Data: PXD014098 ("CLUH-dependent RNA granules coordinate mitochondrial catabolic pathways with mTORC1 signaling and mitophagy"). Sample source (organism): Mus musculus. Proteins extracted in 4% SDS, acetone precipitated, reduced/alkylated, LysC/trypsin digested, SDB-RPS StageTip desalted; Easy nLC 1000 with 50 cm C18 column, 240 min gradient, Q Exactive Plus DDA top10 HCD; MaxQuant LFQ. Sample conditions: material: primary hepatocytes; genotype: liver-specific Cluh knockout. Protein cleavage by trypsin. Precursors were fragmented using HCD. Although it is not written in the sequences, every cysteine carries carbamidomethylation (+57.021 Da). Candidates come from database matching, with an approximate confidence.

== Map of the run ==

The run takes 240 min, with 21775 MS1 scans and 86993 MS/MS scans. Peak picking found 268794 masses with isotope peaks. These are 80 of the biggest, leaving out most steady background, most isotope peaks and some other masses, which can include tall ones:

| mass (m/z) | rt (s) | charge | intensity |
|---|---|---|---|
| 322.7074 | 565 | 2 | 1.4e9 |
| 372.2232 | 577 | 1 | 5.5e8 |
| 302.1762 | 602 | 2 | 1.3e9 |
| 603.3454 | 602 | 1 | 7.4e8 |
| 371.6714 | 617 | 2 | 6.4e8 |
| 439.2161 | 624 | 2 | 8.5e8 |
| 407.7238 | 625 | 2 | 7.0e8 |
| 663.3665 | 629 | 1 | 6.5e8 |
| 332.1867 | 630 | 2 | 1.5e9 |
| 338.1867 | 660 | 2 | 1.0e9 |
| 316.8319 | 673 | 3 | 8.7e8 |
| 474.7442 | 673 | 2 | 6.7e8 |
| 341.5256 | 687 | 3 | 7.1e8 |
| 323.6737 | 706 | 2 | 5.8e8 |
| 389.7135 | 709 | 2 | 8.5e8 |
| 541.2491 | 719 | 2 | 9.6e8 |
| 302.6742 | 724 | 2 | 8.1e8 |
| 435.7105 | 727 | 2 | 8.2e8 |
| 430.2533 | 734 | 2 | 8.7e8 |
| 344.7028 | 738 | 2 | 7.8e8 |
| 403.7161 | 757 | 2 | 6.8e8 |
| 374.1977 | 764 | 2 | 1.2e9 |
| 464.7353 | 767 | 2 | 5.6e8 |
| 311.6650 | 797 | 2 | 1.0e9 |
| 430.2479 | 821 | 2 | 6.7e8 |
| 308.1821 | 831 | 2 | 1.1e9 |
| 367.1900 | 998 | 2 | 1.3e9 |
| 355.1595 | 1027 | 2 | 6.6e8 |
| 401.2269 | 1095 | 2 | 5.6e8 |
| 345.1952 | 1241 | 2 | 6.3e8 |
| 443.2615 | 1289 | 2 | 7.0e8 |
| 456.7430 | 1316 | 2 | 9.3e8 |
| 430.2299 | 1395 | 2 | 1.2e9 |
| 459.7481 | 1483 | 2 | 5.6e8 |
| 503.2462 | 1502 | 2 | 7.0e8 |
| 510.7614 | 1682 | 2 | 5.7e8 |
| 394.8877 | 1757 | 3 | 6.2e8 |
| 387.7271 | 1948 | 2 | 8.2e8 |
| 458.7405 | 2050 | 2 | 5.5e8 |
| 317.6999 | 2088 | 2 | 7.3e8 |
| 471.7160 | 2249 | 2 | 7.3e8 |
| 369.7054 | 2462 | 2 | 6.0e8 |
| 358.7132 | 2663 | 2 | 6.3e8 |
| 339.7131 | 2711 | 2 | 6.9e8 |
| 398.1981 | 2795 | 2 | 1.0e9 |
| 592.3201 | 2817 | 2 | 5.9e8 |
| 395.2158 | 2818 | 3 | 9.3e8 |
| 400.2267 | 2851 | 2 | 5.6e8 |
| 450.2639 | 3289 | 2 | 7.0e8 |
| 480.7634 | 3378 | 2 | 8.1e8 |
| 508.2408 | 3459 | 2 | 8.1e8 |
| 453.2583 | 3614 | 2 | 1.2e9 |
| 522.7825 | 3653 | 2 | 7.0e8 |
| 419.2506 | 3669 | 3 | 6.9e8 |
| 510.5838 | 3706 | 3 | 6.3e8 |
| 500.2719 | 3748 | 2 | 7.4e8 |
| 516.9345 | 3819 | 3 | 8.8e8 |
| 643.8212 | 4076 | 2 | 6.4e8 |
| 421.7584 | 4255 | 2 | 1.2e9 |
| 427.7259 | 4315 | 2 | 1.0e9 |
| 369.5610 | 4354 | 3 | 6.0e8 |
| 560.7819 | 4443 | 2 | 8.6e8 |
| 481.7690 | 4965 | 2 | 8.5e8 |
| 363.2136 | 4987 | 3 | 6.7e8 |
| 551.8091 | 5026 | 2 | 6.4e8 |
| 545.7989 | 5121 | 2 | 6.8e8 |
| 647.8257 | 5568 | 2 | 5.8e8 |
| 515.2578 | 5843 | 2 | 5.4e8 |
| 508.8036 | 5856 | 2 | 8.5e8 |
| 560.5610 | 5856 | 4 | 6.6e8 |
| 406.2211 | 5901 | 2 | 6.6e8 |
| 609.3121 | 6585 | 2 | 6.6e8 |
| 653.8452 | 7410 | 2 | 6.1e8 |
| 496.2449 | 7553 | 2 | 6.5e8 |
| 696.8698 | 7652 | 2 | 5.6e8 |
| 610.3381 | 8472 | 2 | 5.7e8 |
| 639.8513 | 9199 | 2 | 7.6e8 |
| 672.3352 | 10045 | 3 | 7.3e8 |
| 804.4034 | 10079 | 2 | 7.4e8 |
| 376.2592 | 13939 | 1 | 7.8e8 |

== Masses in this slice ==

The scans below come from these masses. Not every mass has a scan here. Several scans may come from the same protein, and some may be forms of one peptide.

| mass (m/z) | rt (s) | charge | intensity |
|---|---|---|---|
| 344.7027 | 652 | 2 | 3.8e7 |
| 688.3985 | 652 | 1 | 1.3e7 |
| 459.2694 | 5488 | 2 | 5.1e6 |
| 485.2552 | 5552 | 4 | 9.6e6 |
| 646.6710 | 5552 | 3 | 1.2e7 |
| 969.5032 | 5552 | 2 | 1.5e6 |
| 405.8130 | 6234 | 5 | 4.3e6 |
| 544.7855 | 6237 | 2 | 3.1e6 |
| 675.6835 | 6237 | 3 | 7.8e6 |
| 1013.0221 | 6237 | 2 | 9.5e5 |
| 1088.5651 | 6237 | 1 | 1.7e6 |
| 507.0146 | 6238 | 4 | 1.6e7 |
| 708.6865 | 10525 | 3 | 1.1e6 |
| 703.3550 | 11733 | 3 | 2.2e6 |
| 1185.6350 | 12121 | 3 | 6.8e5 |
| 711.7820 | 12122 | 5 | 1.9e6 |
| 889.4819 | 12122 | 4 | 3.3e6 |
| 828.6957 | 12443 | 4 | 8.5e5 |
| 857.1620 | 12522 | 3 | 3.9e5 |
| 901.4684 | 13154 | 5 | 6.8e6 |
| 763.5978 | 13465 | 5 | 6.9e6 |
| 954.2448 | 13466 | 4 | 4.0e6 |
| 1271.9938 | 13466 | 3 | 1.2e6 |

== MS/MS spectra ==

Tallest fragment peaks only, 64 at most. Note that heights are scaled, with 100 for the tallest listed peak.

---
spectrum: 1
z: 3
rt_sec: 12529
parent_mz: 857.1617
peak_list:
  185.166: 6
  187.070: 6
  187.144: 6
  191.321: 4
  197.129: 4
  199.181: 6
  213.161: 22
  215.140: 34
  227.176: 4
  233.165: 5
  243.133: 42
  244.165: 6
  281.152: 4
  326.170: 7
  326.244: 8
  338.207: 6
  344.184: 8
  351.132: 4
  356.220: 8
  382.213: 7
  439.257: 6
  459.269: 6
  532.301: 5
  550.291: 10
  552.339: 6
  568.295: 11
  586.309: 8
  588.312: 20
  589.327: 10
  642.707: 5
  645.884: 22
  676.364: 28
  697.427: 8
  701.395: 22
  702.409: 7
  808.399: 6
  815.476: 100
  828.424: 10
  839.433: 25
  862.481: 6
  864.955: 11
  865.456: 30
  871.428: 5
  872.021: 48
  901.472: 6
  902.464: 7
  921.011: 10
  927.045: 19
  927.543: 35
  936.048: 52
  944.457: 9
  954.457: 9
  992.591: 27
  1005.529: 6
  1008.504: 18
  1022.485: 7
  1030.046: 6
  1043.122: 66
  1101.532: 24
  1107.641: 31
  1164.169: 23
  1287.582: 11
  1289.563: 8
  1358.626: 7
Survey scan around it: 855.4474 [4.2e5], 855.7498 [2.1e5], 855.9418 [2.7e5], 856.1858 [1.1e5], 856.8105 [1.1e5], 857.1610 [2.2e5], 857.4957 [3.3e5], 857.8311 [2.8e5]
Ions assigned:
y11^2+: 645.884
y14^2+ +PLE: 815.476
y15^2+ +L: 872.021
y16^2+ +Q: 936.048
y17^2+ +I: 992.591
y18^2+ +T: 1043.122
y19^2+ +E: 1107.641
y20^2+ +L: 1164.169
b2 +EI: 243.133
b3 +L: 356.220
b5 +ET: 586.309
y12-18^2+: 701.395
y16-18^2+: 927.045
y16-17^2+: 927.543
b3-18: 338.207
b5-18: 568.295
a2: 215.140
IL-28 internal: 199.181
IL internal: 227.176
LET-18 internal: 326.170
LET internal: 344.184
What it could be:
- EILETIQLPLEHPELLSLGLRR, probability 0.90
Protein: Peroxisomal ATPase PEX6 (Pex6, Q99LC9)

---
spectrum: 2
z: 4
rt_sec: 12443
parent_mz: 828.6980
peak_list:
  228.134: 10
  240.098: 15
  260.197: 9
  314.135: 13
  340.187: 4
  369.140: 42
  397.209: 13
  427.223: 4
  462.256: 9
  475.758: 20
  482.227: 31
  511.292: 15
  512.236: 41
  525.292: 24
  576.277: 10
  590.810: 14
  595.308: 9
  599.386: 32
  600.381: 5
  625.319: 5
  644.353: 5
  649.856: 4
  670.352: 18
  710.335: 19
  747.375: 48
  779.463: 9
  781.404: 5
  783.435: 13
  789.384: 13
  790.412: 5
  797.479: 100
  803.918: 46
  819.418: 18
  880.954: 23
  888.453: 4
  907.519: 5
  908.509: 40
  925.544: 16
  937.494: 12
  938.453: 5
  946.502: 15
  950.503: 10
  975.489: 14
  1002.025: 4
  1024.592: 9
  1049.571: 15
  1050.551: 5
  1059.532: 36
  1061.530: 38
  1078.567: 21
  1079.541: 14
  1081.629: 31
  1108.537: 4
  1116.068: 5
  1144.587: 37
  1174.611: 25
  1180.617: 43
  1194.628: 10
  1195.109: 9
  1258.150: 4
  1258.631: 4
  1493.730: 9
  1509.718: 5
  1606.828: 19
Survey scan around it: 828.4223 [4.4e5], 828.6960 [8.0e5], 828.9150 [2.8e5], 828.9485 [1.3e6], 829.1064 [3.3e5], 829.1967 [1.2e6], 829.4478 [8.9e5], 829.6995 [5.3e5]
Ions assigned:
y2 +LK: 260.197
y5 +PLE: 599.386
y7 +PT: 797.479
y8 +Q: 925.544
y10 +GV: 1081.629
b8: 950.503
b8^2+: 475.758
b9 +V: 1049.571
b9^2+: 525.292
b10 +M: 1180.617
b10^2+: 590.810
b13 +PTD: 1493.730
b13^2+: 747.375
b14 +L: 1606.828
b14^2+: 803.918
b16^2+ +PG: 880.954
b17^2+ +L: 937.494
b18^2+ +E: 1002.025
b19^2+ +D: 1059.532
b20^2+ +L: 1116.068
b21^2+ +G: 1144.587
b23^2+ +VQ: 1258.150
y7-18: 779.463
y8-18: 907.519
y8-17: 908.509
VQ internal: 228.134
PTD internal: 314.135
PLE internal: 340.187
PGLE internal: 397.209
PGLED internal: 512.236
PGLEDL internal: 625.319
What it could be:
- VERIHISDVMPTDLPGLEDLGVQPTPLELK, probability 0.99
Protein: NADH dehydrogenase [ubiquinone] 1 alpha subcomplex subunit 9, mitochondrial (Ndufa9, Q9DC69)

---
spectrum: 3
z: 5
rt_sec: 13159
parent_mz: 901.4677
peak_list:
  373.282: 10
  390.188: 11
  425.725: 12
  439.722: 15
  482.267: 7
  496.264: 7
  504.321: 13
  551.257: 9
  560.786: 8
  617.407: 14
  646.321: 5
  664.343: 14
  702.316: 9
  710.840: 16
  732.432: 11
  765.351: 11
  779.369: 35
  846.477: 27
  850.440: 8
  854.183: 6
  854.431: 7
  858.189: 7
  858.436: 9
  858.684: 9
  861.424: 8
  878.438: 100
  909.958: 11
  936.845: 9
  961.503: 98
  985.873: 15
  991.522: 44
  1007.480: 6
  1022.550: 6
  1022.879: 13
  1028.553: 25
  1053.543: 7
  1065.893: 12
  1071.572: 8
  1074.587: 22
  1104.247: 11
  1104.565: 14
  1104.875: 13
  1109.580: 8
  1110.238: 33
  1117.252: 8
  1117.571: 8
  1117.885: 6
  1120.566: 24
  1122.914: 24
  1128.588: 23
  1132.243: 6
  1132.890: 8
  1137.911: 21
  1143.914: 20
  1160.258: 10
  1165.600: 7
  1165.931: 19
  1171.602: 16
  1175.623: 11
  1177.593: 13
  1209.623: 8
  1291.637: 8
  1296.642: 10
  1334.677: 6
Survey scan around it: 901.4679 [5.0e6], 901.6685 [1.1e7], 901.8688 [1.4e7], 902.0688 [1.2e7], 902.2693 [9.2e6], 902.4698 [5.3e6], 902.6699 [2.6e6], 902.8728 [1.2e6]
Ions assigned: none made
What it could be: unknown

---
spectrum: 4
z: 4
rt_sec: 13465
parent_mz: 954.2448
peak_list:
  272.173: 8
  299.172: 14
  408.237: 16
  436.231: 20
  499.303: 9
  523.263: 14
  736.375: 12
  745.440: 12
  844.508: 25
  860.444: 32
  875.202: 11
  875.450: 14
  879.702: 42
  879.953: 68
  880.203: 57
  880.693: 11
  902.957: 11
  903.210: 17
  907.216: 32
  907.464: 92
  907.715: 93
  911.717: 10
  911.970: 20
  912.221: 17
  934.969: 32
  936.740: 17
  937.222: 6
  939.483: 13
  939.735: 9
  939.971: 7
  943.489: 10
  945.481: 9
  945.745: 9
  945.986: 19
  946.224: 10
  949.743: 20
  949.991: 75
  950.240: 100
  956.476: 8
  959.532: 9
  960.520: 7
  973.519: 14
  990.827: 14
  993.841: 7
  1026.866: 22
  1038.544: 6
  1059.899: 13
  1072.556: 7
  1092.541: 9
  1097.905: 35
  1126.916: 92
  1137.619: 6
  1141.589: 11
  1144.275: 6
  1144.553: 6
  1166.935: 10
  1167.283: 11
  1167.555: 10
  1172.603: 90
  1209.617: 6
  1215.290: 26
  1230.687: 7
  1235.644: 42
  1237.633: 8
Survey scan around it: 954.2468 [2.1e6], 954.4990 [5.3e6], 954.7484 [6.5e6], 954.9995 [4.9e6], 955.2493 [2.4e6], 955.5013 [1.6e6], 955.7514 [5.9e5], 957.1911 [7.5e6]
Ions assigned:
y2 +PR: 272.173
y4 +NI: 499.303
y6 +FV: 745.440
y7 +V: 844.508
y8 +D: 959.532
y10 +FE: 1235.644
y15^2+: 934.969
y17^2+ +WE: 1092.541
y24^3+: 993.841
y25^3+ +V: 1026.866
y26^3+ +V: 1059.899
y27^3+ +N: 1097.905
y28^3+ +S: 1126.916
y29^3+ +H: 1172.603
y29^4+: 879.702
y30^3+ +Q: 1215.290
y30^4+: 911.717
b3 +AVQ: 299.172
b4 +H: 436.231
b5 +S: 523.263
b7 +NV: 736.375
b17^2+: 973.519
b22^3+: 860.444
b25^3+ +FED: 990.827
y14-18^2+: 875.450
a4: 408.237
p-18^4+: 949.743
p-17^4+: 949.991
y29^4+ M+1: 879.953
y29^4+ M+2: 880.203
y30^4+ M+1: 911.970
y30^4+ M+2: 912.221
p-17^4+ M+1: 950.240
What it could be:
- AVQHSNVVINLIGREWETRNFDFEDVFVNIPR, probability 0.90
Protein: NADH dehydrogenase [ubiquinone] 1 alpha subcomplex subunit 9, mitochondrial (Ndufa9, Q9DC69)

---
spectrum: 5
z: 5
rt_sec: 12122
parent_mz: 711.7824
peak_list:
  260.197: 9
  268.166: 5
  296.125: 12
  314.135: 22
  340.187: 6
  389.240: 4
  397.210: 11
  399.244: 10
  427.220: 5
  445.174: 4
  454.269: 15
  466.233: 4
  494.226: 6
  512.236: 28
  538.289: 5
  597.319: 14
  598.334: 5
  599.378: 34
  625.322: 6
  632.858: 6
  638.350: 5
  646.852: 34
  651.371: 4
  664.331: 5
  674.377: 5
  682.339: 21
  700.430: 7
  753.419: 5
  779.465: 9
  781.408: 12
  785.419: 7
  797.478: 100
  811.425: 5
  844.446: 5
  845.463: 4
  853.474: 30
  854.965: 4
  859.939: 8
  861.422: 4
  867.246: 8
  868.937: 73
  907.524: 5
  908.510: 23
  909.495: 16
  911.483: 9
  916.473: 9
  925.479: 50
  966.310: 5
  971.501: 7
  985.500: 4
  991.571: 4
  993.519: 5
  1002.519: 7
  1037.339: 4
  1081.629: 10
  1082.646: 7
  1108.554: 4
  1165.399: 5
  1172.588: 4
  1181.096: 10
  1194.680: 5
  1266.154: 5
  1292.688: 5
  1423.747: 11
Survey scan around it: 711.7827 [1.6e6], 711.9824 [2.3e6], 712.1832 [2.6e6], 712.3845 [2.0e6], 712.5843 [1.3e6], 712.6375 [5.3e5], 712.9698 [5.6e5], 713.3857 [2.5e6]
Compared with scan 2, the neutral mass is about 243.11 Da heavier. The peaks in common include scan 2's y2, y5, y7 and y10. Shifted by that mass, divided by the ion's charge: scan 2's b8^2+ to 597.319 (b10^2+ here), b9 to 1292.688 (b11 here), b9^2+ to 646.852 (b11^2+ here), b10 to 1423.747 (b12 here), b13^2+ to 868.937 (b15^2+ here).
Ions assigned:
y2 +LK: 260.197
y3 +E: 389.240
y5 +PL: 599.378
y6 +T: 700.430
y7 +P: 797.478
y7^2+: 399.244
y10 +GVQ: 1081.629
y16^2+: 853.474
b8: 991.571
b10^2+ +SD: 597.319
b11 +V: 1292.688
b11^2+: 646.852
b12 +M: 1423.747
b14^2+ +PT: 811.425
b15^2+ +D: 868.937
b16^2+ +L: 925.479
b18^2+ +PG: 1002.519
b21^2+ +LED: 1181.096
b23^2+ +LG: 1266.154
y7-18: 779.465
y8-18: 907.524
y8-17: 908.510
y8-18^2+: 454.269
b15-18^2+: 859.939
b16-18^2+: 916.473
b18-18^2+: 993.519
b21-17^2+: 1172.588
LPG internal: 268.166
PTD-18 internal: 296.125
PTD internal: 314.135
PLE internal: 340.187
PGLE internal: 397.210
PTDL internal: 427.220
MPTD internal: 445.174
PGLED internal: 512.236
PTPLE internal: 538.289
PGLEDL internal: 625.322
PTPLEL internal: 651.371
What it could be:
- DKVERIHISDVMPTDLPGLEDLGVQPTPLELK, probability 0.99
Protein: NADH dehydrogenase [ubiquinone] 1 alpha subcomplex subunit 9, mitochondrial (Ndufa9, Q9DC69)

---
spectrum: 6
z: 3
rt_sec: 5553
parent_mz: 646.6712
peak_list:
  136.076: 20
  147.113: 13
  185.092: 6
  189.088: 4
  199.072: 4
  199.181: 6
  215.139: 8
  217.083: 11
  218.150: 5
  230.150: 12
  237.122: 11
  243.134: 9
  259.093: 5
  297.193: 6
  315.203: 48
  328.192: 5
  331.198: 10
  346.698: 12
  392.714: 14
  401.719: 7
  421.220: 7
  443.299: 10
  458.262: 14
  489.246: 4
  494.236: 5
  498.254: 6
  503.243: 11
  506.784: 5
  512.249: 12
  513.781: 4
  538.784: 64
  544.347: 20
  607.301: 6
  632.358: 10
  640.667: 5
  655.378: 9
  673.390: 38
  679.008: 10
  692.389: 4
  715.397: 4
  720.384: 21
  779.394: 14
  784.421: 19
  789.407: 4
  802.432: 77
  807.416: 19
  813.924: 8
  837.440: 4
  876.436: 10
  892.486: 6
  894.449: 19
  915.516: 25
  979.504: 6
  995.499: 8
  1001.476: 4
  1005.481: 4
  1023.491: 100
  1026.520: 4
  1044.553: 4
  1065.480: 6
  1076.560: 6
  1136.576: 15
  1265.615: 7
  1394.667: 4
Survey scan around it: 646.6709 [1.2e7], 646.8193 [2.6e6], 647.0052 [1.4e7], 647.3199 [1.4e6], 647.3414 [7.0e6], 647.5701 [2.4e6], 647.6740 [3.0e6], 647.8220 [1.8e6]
Ions assigned:
y1 +K: 147.113
y2 +A: 218.150
y3 +P: 315.203
y4 +K: 443.299
y5 +T: 544.347
y6 +E: 673.390
y7 +E: 802.432
y7^2+: 401.719
y8 +I: 915.516
y8^2+: 458.262
y9 +E: 1044.553
y14^2+: 837.440
b3 +TYR: 421.220
b4 +W: 607.301
b5 +L: 720.384
b6 +S: 807.416
b7 +S: 894.449
b8 +E: 1023.491
b8^2+: 512.249
b9 +I: 1136.576
b10 +E: 1265.615
b11 +E: 1394.667
y3-18: 297.193
y6-18: 655.378
y6-18^2+: 328.192
y7-18: 784.421
y7-18^2+: 392.714
y9-18^2+: 513.781
b6-18: 789.407
b7-18: 876.436
b8-18: 1005.481
b8-18^2+: 503.243
a2: 237.122
a5: 692.389
a8: 995.499
p-18^3+: 640.667
SE-28 internal: 189.088
SE-18 internal: 199.072
EI-28 internal: 215.139
SE internal: 217.083
TK internal: 230.150
EI internal: 243.134
EE internal: 259.093
imm. Y: 136.076
What it could be:
- TYRWLSSEIEETKPAK, probability 0.99
Protein: NADH dehydrogenase [ubiquinone] 1 alpha subcomplex subunit 9, mitochondrial (Ndufa9, Q9DC69)

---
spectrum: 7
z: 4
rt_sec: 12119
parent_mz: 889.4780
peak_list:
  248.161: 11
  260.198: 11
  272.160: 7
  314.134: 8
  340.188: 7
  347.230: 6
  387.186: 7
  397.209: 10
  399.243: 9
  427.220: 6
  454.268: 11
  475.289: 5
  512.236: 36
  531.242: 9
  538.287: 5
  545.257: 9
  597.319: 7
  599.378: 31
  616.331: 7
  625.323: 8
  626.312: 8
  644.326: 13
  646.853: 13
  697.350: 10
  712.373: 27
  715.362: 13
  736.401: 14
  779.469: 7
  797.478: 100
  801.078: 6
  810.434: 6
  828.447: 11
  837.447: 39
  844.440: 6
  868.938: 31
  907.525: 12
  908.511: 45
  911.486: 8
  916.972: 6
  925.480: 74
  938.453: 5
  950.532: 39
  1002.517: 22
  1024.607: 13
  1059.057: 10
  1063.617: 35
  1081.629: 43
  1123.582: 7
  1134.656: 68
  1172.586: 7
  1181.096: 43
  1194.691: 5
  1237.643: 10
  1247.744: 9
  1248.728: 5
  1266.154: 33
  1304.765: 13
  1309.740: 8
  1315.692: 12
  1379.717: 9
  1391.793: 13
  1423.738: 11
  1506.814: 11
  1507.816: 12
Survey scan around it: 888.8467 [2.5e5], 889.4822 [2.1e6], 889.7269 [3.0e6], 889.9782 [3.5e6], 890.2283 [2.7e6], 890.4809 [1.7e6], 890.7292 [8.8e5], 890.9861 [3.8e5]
Same neutral mass as scan 5, at another charge and at about the same time. Recurring here: that scan's b18^2+, b21^2+, b23^2+, y2, y5, y7, y7^2+ and y10.
Ions assigned:
y2 +LK: 260.198
y5 +PLE: 599.378
y7 +PT: 797.478
y7^2+: 399.243
y9 +VQ: 1024.607
y10 +G: 1081.629
y12 +DL: 1309.740
b10^2+: 597.319
b11^2+ +V: 646.853
b12 +M: 1423.738
b12^2+: 712.373
b15^2+ +PTD: 868.938
b16^2+ +L: 925.480
b18^2+ +PG: 1002.517
b19^2+ +L: 1059.057
b20^2+ +E: 1123.582
b21^2+ +D: 1181.096
b22^2+ +L: 1237.643
b23^2+ +G: 1266.154
b23^3+: 844.440
b24^2+ +V: 1315.692
b25^2+ +Q: 1379.717
y7-18: 779.469
y8-18: 907.525
y8-17: 908.511
y8-18^2+: 454.268
y10-18: 1063.617
b16-17^2+: 916.972
b21-17^2+: 1172.586
PTD internal: 314.134
PLE internal: 340.188
PGLE internal: 397.209
PTDL internal: 427.220
PGLED internal: 512.236
PTPLE internal: 538.287
PGLEDL internal: 625.323
What it could be:
- DKVERIHISDVMPTDLPGLEDLGVQPTPLELK, probability 0.90
Protein: NADH dehydrogenase [ubiquinone] 1 alpha subcomplex subunit 9, mitochondrial (Ndufa9, Q9DC69)
Probable second peptide in the scan: TAVDSGIALLTNFQVTK, charge 2, m/z 889.49; its peaks: y2 248.161, b3 272.160, y3 347.230, b4 387.186, y4 475.289, b6 531.242, b7 644.326, b8 715.362, y6 736.401, b9 828.447, y7 837.447, y8 950.532, y10 1134.656, y11 1247.744, y12 1304.765, y13 1391.793, y14 1506.814

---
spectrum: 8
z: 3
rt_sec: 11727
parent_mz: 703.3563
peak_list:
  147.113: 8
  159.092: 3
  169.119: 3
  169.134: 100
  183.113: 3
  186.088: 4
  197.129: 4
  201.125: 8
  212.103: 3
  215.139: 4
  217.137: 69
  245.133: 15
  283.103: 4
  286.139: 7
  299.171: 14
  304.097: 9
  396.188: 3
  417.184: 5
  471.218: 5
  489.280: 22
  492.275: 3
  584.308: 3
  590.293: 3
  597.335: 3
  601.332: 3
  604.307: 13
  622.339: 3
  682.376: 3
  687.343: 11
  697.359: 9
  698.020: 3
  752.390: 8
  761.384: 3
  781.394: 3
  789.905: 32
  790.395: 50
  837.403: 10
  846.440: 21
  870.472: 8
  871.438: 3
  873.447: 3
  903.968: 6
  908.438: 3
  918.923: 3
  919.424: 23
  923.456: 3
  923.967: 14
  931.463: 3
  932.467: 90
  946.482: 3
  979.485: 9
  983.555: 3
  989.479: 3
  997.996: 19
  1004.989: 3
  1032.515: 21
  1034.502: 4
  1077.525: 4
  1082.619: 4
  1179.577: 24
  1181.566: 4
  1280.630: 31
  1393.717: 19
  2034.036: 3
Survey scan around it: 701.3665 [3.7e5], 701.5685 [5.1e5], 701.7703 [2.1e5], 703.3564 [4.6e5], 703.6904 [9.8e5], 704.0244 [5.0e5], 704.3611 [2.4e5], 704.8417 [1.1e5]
Ions assigned:
y1 +K: 147.113
y4 +ARD: 489.280
y5 +D: 604.307
y6 +W: 790.395
y7 +E: 919.424
y8 +L: 1032.515
y9 +F: 1179.577
y9^2+: 590.293
y10 +T: 1280.630
y11 +L: 1393.717
y11^2+: 697.359
y12^2+ +Q: 761.384
y13^2+ +G: 789.905
y14^2+ +L: 846.440
y15^2+ +D: 903.968
y16^2+ +G: 932.467
y17^2+ +M: 997.996
b2 +LM: 245.133
b4 +GD: 417.184
b16^2+: 923.967
y12-18^2+: 752.390
y13-17^2+: 781.394
y16-18^2+: 923.456
y17-17^2+: 989.479
a2: 217.137
GQ internal: 186.088
LT-18 internal: 197.129
LT internal: 215.139
GDL internal: 286.139
LGQ internal: 299.171
MGD internal: 304.097
imm. W: 159.092
What it could be:
- LMGDLGQLTFLEWDARDK, probability 0.99
Protein: NADH dehydrogenase [ubiquinone] 1 alpha subcomplex subunit 9, mitochondrial (Ndufa9, Q9DC69)

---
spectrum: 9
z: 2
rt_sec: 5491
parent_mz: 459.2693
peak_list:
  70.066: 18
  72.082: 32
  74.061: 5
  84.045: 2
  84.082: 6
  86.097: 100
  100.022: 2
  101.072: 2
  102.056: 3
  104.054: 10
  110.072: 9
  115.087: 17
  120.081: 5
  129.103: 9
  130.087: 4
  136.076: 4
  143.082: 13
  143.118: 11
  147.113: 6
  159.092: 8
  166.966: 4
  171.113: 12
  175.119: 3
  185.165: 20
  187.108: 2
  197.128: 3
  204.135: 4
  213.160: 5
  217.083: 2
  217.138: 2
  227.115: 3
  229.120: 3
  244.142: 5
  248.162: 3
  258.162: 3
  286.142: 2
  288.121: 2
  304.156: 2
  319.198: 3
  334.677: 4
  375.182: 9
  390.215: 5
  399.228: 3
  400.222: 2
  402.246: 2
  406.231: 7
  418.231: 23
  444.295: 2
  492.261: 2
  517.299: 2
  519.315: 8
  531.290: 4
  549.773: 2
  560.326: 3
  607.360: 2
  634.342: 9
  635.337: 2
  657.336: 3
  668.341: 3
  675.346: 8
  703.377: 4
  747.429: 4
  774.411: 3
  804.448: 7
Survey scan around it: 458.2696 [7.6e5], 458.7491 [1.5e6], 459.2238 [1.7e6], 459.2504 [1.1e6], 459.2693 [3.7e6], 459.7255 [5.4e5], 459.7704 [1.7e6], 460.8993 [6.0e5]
Ions assigned:
y1 +K: 147.113
y2 +T: 248.162
y3 +A: 319.198
y4 +S: 406.231
y5 +I: 519.315
y6 +D: 634.342
y7 +L: 747.429
y8 +G: 804.448
b2 +LG: 171.113
b4 +LD: 399.228
y1-18: 129.103
y1-17: 130.087
a2: 143.118
GLD internal: 286.142
imm. T: 74.061
imm. K-17: 84.082
imm. L/I: 86.097
What it could be:
- LGLDISATK, probability 0.99
Protein: Phenylalanine--tRNA ligase beta subunit (Farsb, Q9WUA2)

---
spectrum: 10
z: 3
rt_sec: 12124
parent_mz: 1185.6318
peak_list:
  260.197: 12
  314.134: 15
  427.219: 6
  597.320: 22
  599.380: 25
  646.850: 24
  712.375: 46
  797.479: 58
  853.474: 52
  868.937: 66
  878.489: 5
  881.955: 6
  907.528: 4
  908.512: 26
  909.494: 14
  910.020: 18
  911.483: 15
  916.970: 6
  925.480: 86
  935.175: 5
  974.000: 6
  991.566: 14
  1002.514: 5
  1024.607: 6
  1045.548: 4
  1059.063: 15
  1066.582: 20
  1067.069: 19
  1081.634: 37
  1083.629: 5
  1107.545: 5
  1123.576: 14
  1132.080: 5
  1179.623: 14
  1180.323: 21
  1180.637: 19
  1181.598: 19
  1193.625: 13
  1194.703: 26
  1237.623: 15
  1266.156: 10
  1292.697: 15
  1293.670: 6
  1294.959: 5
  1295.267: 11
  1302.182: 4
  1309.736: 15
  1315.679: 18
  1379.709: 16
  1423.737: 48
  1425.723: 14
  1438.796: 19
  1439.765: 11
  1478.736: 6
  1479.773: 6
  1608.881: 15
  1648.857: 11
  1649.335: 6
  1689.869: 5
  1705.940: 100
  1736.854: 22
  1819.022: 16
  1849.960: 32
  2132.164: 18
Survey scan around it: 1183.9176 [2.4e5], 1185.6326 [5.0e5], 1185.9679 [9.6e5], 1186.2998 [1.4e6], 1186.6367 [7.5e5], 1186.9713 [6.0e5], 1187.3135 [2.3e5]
The same neutral mass as scan 5, at another charge and at about the same time. The peaks in common include that scan's b16^2+, b18^2+, b23^2+, y2, y5, y7, y10 and y16^2+.
Ions assigned:
y2 +LK: 260.197
y5 +PLE: 599.380
y7 +PT: 797.479
y9 +VQ: 1024.607
y10 +G: 1081.634
y11 +L: 1194.703
y12 +D: 1309.736
y13 +E: 1438.796
y15 +GL: 1608.881
y16 +P: 1705.940
y16^2+: 853.474
y17 +L: 1819.022
y17^2+: 910.020
y20 +PTD: 2132.164
y20^2+: 1066.582
y21^2+ +M: 1132.080
b7: 878.489
b8 +I: 991.566
b10 +SD: 1193.625
b10^2+: 597.320
b11 +V: 1292.697
b11^2+: 646.850
b12 +M: 1423.737
b12^2+: 712.375
b15 +PTD: 1736.854
b15^2+: 868.937
b16 +L: 1849.960
b16^2+: 925.480
b17^2+ +P: 974.000
b18^2+ +G: 1002.514
b19^2+ +L: 1059.063
b20^2+ +E: 1123.576
b22^2+ +DL: 1237.623
b23^2+ +G: 1266.156
b24^2+ +V: 1315.679
b25^2+ +Q: 1379.709
b27^2+ +PT: 1478.736
y8-18: 907.528
y8-17: 908.512
b16-17^2+: 916.970
p-18^3+: 1179.623
PTD internal: 314.134
PTDL internal: 427.219
What it could be:
- DKVERIHISDVMPTDLPGLEDLGVQPTPLELK, probability 0.99
Protein: NADH dehydrogenase [ubiquinone] 1 alpha subcomplex subunit 9, mitochondrial (Ndufa9, Q9DC69)

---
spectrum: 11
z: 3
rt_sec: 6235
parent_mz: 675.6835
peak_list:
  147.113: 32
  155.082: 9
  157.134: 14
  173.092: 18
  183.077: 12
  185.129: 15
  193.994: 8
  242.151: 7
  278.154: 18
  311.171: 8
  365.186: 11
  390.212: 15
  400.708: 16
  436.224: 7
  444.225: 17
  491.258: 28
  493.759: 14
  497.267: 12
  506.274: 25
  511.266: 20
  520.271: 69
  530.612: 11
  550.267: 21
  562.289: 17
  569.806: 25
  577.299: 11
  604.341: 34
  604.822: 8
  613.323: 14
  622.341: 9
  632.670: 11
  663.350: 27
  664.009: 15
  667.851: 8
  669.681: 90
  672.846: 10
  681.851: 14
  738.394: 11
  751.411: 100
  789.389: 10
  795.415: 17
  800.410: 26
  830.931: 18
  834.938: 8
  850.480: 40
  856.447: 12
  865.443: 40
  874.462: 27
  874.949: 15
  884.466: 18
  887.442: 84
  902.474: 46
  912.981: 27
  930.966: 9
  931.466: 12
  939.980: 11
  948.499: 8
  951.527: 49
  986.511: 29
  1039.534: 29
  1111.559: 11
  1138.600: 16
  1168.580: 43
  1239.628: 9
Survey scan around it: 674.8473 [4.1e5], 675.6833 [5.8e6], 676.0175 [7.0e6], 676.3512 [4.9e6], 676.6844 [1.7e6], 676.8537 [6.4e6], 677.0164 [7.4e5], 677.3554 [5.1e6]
Ions assigned:
y1 +K: 147.113
y2 +M: 278.154
y3 +S: 365.186
y4 +A: 436.224
y5 +N: 550.267
y6 +L: 663.350
y7 +H: 800.410
y7^2+: 400.708
y8 +S: 887.442
y8^2+: 444.225
y9 +V: 986.511
y9^2+: 493.759
y10^2+ +H: 562.289
y14^2+: 834.938
y15^2+ +V: 884.466
y16^2+ +G: 912.981
y17^2+ +A: 948.499
y17^3+: 632.670
b7: 789.389
b8 +I: 902.474
b9 +H: 1039.534
b9^2+: 520.271
b10 +V: 1138.600
b10^2+: 569.806
b11^2+ +S: 613.323
b12^2+ +H: 681.851
b13^2+ +L: 738.394
b14^2+ +N: 795.415
b15^2+ +A: 830.931
b2-18: 183.077
b9-18^2+: 511.266
b12-18^2+: 672.846
b16-18^2+: 865.443
b17-18^2+: 930.966
a2: 173.092
p-18^3+: 669.681
b17-18^2+ M+1: 931.466
What it could be:
- EAGVERFIHVSHLNASMK, probability 0.99
Protein: NADH dehydrogenase [ubiquinone] 1 alpha subcomplex subunit 9, mitochondrial (Ndufa9, Q9DC69)

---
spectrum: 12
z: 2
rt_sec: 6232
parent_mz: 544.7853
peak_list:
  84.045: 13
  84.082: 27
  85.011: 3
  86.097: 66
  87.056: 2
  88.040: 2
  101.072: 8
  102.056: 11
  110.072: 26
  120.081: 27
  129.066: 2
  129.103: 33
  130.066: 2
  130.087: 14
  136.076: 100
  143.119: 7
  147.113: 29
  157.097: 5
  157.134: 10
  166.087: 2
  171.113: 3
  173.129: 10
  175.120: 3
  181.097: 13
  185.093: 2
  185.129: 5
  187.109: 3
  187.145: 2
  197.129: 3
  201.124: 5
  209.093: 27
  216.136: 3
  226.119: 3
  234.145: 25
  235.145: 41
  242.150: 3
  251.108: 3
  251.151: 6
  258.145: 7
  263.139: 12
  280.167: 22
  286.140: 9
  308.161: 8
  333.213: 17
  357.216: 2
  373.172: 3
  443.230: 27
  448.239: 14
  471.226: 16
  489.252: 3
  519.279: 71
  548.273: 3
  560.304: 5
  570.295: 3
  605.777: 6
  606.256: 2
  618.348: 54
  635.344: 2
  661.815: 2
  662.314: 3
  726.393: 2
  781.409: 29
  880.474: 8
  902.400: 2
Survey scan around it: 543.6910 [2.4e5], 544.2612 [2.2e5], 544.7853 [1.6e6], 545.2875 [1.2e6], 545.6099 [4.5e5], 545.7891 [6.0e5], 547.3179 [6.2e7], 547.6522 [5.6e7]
Ions assigned:
y1 +K: 147.113
y2 +S: 234.145
y3 +V: 333.213
y4 +D: 448.239
y5 +A: 519.279
y6 +V: 618.348
y7 +Y: 781.409
y8 +V: 880.474
b2 +(-17.03)-QP: 209.093
b3 +V: 308.161
b4 +Y: 471.226
b5 +V: 570.295
y1-18: 129.103
y1-17: 130.087
y2-18: 216.136
a1: 84.045
a2: 181.097
a3: 280.167
a4: 443.230
VA-28 internal: 143.119
VA internal: 171.113
VS internal: 187.109
PV internal: 197.129
VY-28 internal: 235.145
VY internal: 263.139
VAD internal: 286.140
ADVS internal: 373.172
imm. K-17: 84.082
imm. D: 88.040
imm. Q: 101.072
imm. Y: 136.076
What it could be:
- (-17.03)-QPVYVADVSK, probability 0.99
Protein: NADH dehydrogenase [ubiquinone] 1 alpha subcomplex subunit 9, mitochondrial (Ndufa9, Q9DC69)

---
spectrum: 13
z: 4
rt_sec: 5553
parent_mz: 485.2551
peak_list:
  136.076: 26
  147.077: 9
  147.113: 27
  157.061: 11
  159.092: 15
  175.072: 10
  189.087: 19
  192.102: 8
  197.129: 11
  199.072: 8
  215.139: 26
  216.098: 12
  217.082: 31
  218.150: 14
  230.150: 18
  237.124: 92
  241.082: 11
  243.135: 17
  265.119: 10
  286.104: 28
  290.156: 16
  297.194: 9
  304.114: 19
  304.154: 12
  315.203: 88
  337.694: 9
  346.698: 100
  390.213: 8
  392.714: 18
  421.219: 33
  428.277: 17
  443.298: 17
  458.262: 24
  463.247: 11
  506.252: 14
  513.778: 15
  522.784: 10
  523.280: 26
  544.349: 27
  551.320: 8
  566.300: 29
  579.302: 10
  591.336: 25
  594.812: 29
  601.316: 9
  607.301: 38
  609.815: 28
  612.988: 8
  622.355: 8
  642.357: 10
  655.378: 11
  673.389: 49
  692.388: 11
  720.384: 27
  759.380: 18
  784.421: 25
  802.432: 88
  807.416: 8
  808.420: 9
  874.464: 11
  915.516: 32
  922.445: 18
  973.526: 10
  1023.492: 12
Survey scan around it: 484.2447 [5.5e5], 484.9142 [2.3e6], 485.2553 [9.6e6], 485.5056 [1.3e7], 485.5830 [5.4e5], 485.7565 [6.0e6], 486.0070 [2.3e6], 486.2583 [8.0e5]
The same neutral mass as scan 6, at another charge and at about the same time. Recurring here: that scan's y2, y3, y4, y5, y6, y7, y8 and y8^2+.
Ions assigned:
y1 +K: 147.113
y2 +A: 218.150
y3 +P: 315.203
y4 +K: 443.298
y5 +T: 544.349
y6 +E: 673.389
y7 +E: 802.432
y8 +I: 915.516
y8^2+: 458.262
y9^2+ +E: 522.784
y10^2+ +S: 566.300
y11^2+ +S: 609.815
y15^3+: 612.988
b2 +TY: 265.119
b3 +R: 421.219
b4 +W: 607.301
b4^2+: 304.154
b5 +L: 720.384
b6 +S: 807.416
b8 +SE: 1023.492
y3-18: 297.194
y6-18: 655.378
y7-18: 784.421
y7-18^2+: 392.714
y9-18^2+: 513.778
a2: 237.124
a4: 579.302
a5: 692.388
SS-28 internal: 147.077
SS-18 internal: 157.061
SS internal: 175.072
SE-28 internal: 189.087
SE-18 internal: 199.072
EI-28 internal: 215.139
SE internal: 217.082
TK internal: 230.150
EI internal: 243.135
SSE-18 internal: 286.104
SSE internal: 304.114
YRW internal: 506.252
imm. Y: 136.076
imm. W: 159.092
What it could be:
- TYRWLSSEIEETKPAK, probability 0.99
Protein: NADH dehydrogenase [ubiquinone] 1 alpha subcomplex subunit 9, mitochondrial (Ndufa9, Q9DC69)

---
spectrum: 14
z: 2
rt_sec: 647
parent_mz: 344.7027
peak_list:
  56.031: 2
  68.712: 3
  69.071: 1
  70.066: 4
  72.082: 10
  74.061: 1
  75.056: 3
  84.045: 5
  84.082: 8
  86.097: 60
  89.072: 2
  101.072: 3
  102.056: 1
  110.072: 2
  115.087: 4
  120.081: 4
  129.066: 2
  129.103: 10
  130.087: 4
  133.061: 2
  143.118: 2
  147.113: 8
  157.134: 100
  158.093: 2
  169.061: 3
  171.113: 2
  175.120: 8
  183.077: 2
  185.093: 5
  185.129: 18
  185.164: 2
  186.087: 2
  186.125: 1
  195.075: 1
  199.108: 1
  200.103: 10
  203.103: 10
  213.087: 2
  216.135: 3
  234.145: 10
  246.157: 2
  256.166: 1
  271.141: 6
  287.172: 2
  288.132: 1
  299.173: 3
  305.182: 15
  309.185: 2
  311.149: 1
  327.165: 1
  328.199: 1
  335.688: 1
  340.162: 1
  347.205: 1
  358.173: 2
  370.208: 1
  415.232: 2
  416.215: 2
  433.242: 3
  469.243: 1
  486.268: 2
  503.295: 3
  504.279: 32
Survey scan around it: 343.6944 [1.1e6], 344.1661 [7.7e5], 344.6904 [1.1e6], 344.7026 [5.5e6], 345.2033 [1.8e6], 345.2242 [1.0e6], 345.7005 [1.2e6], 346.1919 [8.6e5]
Ions assigned:
y1 +K: 147.113
y2 +S: 234.145
y3 +A: 305.182
y4 +Q: 433.242
y5 +A: 504.279
y6^2+ +I: 309.185
b2 +AI: 185.129
b3 +A: 256.166
y1-18: 129.103
y1-17: 130.087
y2-18: 216.135
y3-18: 287.172
y4-18: 415.232
y4-17: 416.215
y5-18: 486.268
a2: 157.134
AQ internal: 200.103
AQA internal: 271.141
AQAS internal: 358.173
imm. Q-17: 84.045
imm. K-17: 84.082
imm. L/I: 86.097
imm. Q: 101.072
What it could be:
- AIAQASK, probability 0.99
Protein: NADH dehydrogenase [ubiquinone] 1 alpha subcomplex subunit 9, mitochondrial (Ndufa9, Q9DC69)

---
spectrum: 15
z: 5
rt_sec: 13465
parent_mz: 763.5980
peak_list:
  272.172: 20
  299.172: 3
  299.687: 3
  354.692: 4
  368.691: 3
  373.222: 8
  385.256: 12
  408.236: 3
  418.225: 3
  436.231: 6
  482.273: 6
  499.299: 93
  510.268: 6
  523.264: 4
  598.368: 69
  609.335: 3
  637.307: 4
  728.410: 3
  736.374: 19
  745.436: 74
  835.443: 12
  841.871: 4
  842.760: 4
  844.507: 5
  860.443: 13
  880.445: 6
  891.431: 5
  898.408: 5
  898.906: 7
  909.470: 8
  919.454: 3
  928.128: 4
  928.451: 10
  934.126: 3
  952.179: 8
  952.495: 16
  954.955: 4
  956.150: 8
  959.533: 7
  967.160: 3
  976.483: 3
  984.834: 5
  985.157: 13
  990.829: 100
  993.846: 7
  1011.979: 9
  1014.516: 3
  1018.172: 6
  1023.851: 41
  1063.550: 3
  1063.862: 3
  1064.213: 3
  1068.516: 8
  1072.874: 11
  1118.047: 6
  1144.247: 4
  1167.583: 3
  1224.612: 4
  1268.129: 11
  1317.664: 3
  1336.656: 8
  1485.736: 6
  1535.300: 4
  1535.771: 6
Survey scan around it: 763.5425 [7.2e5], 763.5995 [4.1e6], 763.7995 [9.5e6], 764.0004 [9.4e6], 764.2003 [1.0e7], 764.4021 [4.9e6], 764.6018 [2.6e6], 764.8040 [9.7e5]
The same neutral mass as scan 4, in a different charge state and at about the same time. The peaks in common include scan 4's b22^3+, b25^3+, y2, y4, y6, y7, y8 and y24^3+.
Ions assigned:
y2 +PR: 272.172
y3 +I: 385.256
y4 +N: 499.299
y5 +V: 598.368
y5^2+: 299.687
y6 +F: 745.436
y6^2+: 373.222
y7 +V: 844.507
y8 +D: 959.533
y21^3+: 880.445
y23^3+ +NL: 956.150
y24^3+ +I: 993.846
b3 +AVQ: 299.172
b4 +H: 436.231
b5 +S: 523.264
b6 +N: 637.307
b7 +V: 736.374
b7^2+: 368.691
b8 +V: 835.443
b8^2+: 418.225
b22^3+: 860.443
b23^3+ +F: 909.470
b25^2+ +ED: 1485.736
b25^3+: 990.829
b26^3+ +V: 1023.851
b27^3+ +F: 1072.874
y4-17: 482.273
y6-17: 728.410
a4: 408.236
What it could be:
- AVQHSNVVINLIGREWETRNFDFEDVFVNIPR, probability 0.99
Protein: NADH dehydrogenase [ubiquinone] 1 alpha subcomplex subunit 9, mitochondrial (Ndufa9, Q9DC69)

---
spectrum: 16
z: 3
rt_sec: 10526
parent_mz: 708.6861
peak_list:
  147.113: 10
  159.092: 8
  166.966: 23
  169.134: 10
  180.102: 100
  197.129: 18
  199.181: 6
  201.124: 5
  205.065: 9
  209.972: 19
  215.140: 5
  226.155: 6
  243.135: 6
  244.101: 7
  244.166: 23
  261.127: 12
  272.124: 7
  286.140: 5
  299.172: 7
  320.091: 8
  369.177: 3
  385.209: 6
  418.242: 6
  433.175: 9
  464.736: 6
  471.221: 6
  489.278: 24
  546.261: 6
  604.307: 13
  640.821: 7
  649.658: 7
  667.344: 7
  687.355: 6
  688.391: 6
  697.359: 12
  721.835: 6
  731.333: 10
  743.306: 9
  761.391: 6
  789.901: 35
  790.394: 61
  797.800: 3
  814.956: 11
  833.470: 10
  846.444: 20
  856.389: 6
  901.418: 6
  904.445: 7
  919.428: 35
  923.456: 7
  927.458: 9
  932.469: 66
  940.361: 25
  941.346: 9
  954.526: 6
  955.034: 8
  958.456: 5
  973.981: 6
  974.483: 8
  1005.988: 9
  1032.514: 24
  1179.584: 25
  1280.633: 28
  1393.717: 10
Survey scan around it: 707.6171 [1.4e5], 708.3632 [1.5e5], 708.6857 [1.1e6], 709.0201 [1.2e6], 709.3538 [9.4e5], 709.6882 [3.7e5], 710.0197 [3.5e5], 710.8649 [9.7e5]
Compared with scan 8, the neutral mass is about 15.99 Da heavier. Shared peaks include that scan's y9, y10, y11, y11^2+, y12^2+, y13^2+, y14^2+ and y16^2+. Moved by the same mass, divided by the ion's charge: scan 8's b2 to 261.127, b4 to 433.175, y17^2+ to 1005.988.
Ions assigned:
y1 +K: 147.113
y3 +RD: 418.242
y4 +A: 489.278
y5 +D: 604.307
y6 +W: 790.394
y7 +E: 919.428
y8 +L: 1032.514
y9 +F: 1179.584
y10 +T: 1280.633
y10^2+: 640.821
y11 +L: 1393.717
y11^2+: 697.359
y12^2+ +Q: 761.391
y13^2+ +G: 789.901
y14^2+ +L: 846.444
y16^2+ +GD: 932.469
y17^2+ +M(+15.99): 1005.988
b2 +LM(+15.99): 261.127
b4 +GD: 433.175
b5 +L: 546.261
y7-18: 901.418
y17-64^2+: 973.981
b2-64: 197.129
b4-64: 369.177
b7-64: 667.344
b9-18: 927.458
b16-17^2+: 923.456
p-64^3+: 687.355
M(+15.99)G internal: 205.065
LT internal: 215.140
LE internal: 243.135
GDL internal: 286.140
LGQ internal: 299.172
M(+15.99)GD internal: 320.091
imm. W: 159.092
y17-64^2+ M+1: 974.483
What it could be:
- LM(+15.99)GDLGQLTFLEWDARDK, probability 0.99
Protein: NADH dehydrogenase [ubiquinone] 1 alpha subcomplex subunit 9, mitochondrial (Ndufa9, Q9DC69)

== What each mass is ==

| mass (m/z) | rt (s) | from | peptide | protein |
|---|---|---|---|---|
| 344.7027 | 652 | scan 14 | AIAQASK | Ndufa9 |
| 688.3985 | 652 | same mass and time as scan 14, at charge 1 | AIAQASK | Ndufa9 |
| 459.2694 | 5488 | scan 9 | LGLDISATK | Farsb |
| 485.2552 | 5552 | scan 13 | TYRWLSSEIEETKPAK | Ndufa9 |
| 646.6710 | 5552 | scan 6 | TYRWLSSEIEETKPAK | Ndufa9 |
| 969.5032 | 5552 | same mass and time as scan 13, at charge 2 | TYRWLSSEIEETKPAK | Ndufa9 |
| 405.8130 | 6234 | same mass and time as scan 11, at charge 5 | EAGVERFIHVSHLNASMK | Ndufa9 |
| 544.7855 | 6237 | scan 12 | (-17.03)-QPVYVADVSK | Ndufa9 |
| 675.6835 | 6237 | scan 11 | EAGVERFIHVSHLNASMK | Ndufa9 |
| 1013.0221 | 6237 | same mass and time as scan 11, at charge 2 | EAGVERFIHVSHLNASMK | Ndufa9 |
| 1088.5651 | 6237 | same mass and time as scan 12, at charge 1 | (-17.03)-QPVYVADVSK | Ndufa9 |
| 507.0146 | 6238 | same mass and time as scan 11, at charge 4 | EAGVERFIHVSHLNASMK | Ndufa9 |
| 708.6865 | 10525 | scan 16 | LM(+15.99)GDLGQLTFLEWDARDK | Ndufa9 |
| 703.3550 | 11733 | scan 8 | LMGDLGQLTFLEWDARDK | Ndufa9 |
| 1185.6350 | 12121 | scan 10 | DKVERIHISDVMPTDLPGLEDLGVQPTPLELK | Ndufa9 |
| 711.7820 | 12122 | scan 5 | DKVERIHISDVMPTDLPGLEDLGVQPTPLELK | Ndufa9 |
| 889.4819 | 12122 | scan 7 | DKVERIHISDVMPTDLPGLEDLGVQPTPLELK | Ndufa9 |
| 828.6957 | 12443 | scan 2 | VERIHISDVMPTDLPGLEDLGVQPTPLELK | Ndufa9 |
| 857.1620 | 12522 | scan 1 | EILETIQLPLEHPELLSLGLRR | Pex6 |
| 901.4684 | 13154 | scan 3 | no label | - |
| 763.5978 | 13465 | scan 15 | AVQHSNVVINLIGREWETRNFDFEDVFVNIPR | Ndufa9 |
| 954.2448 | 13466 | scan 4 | AVQHSNVVINLIGREWETRNFDFEDVFVNIPR | Ndufa9 |
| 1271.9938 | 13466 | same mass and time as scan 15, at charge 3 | AVQHSNVVINLIGREWETRNFDFEDVFVNIPR | Ndufa9 |

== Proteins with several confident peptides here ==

- Scans 2, 4, 5, 6, 7, 8, 10, 11, 12, 13, 14, 15 and 16: 8 peptides of NADH dehydrogenase [ubiquinone] 1 alpha subcomplex subunit 9, mitochondrial (Ndufa9, Q9DC69). These scans cover residues 96-113, 119-175, 238-247, 317-348 and 358-373 of its 377 residues.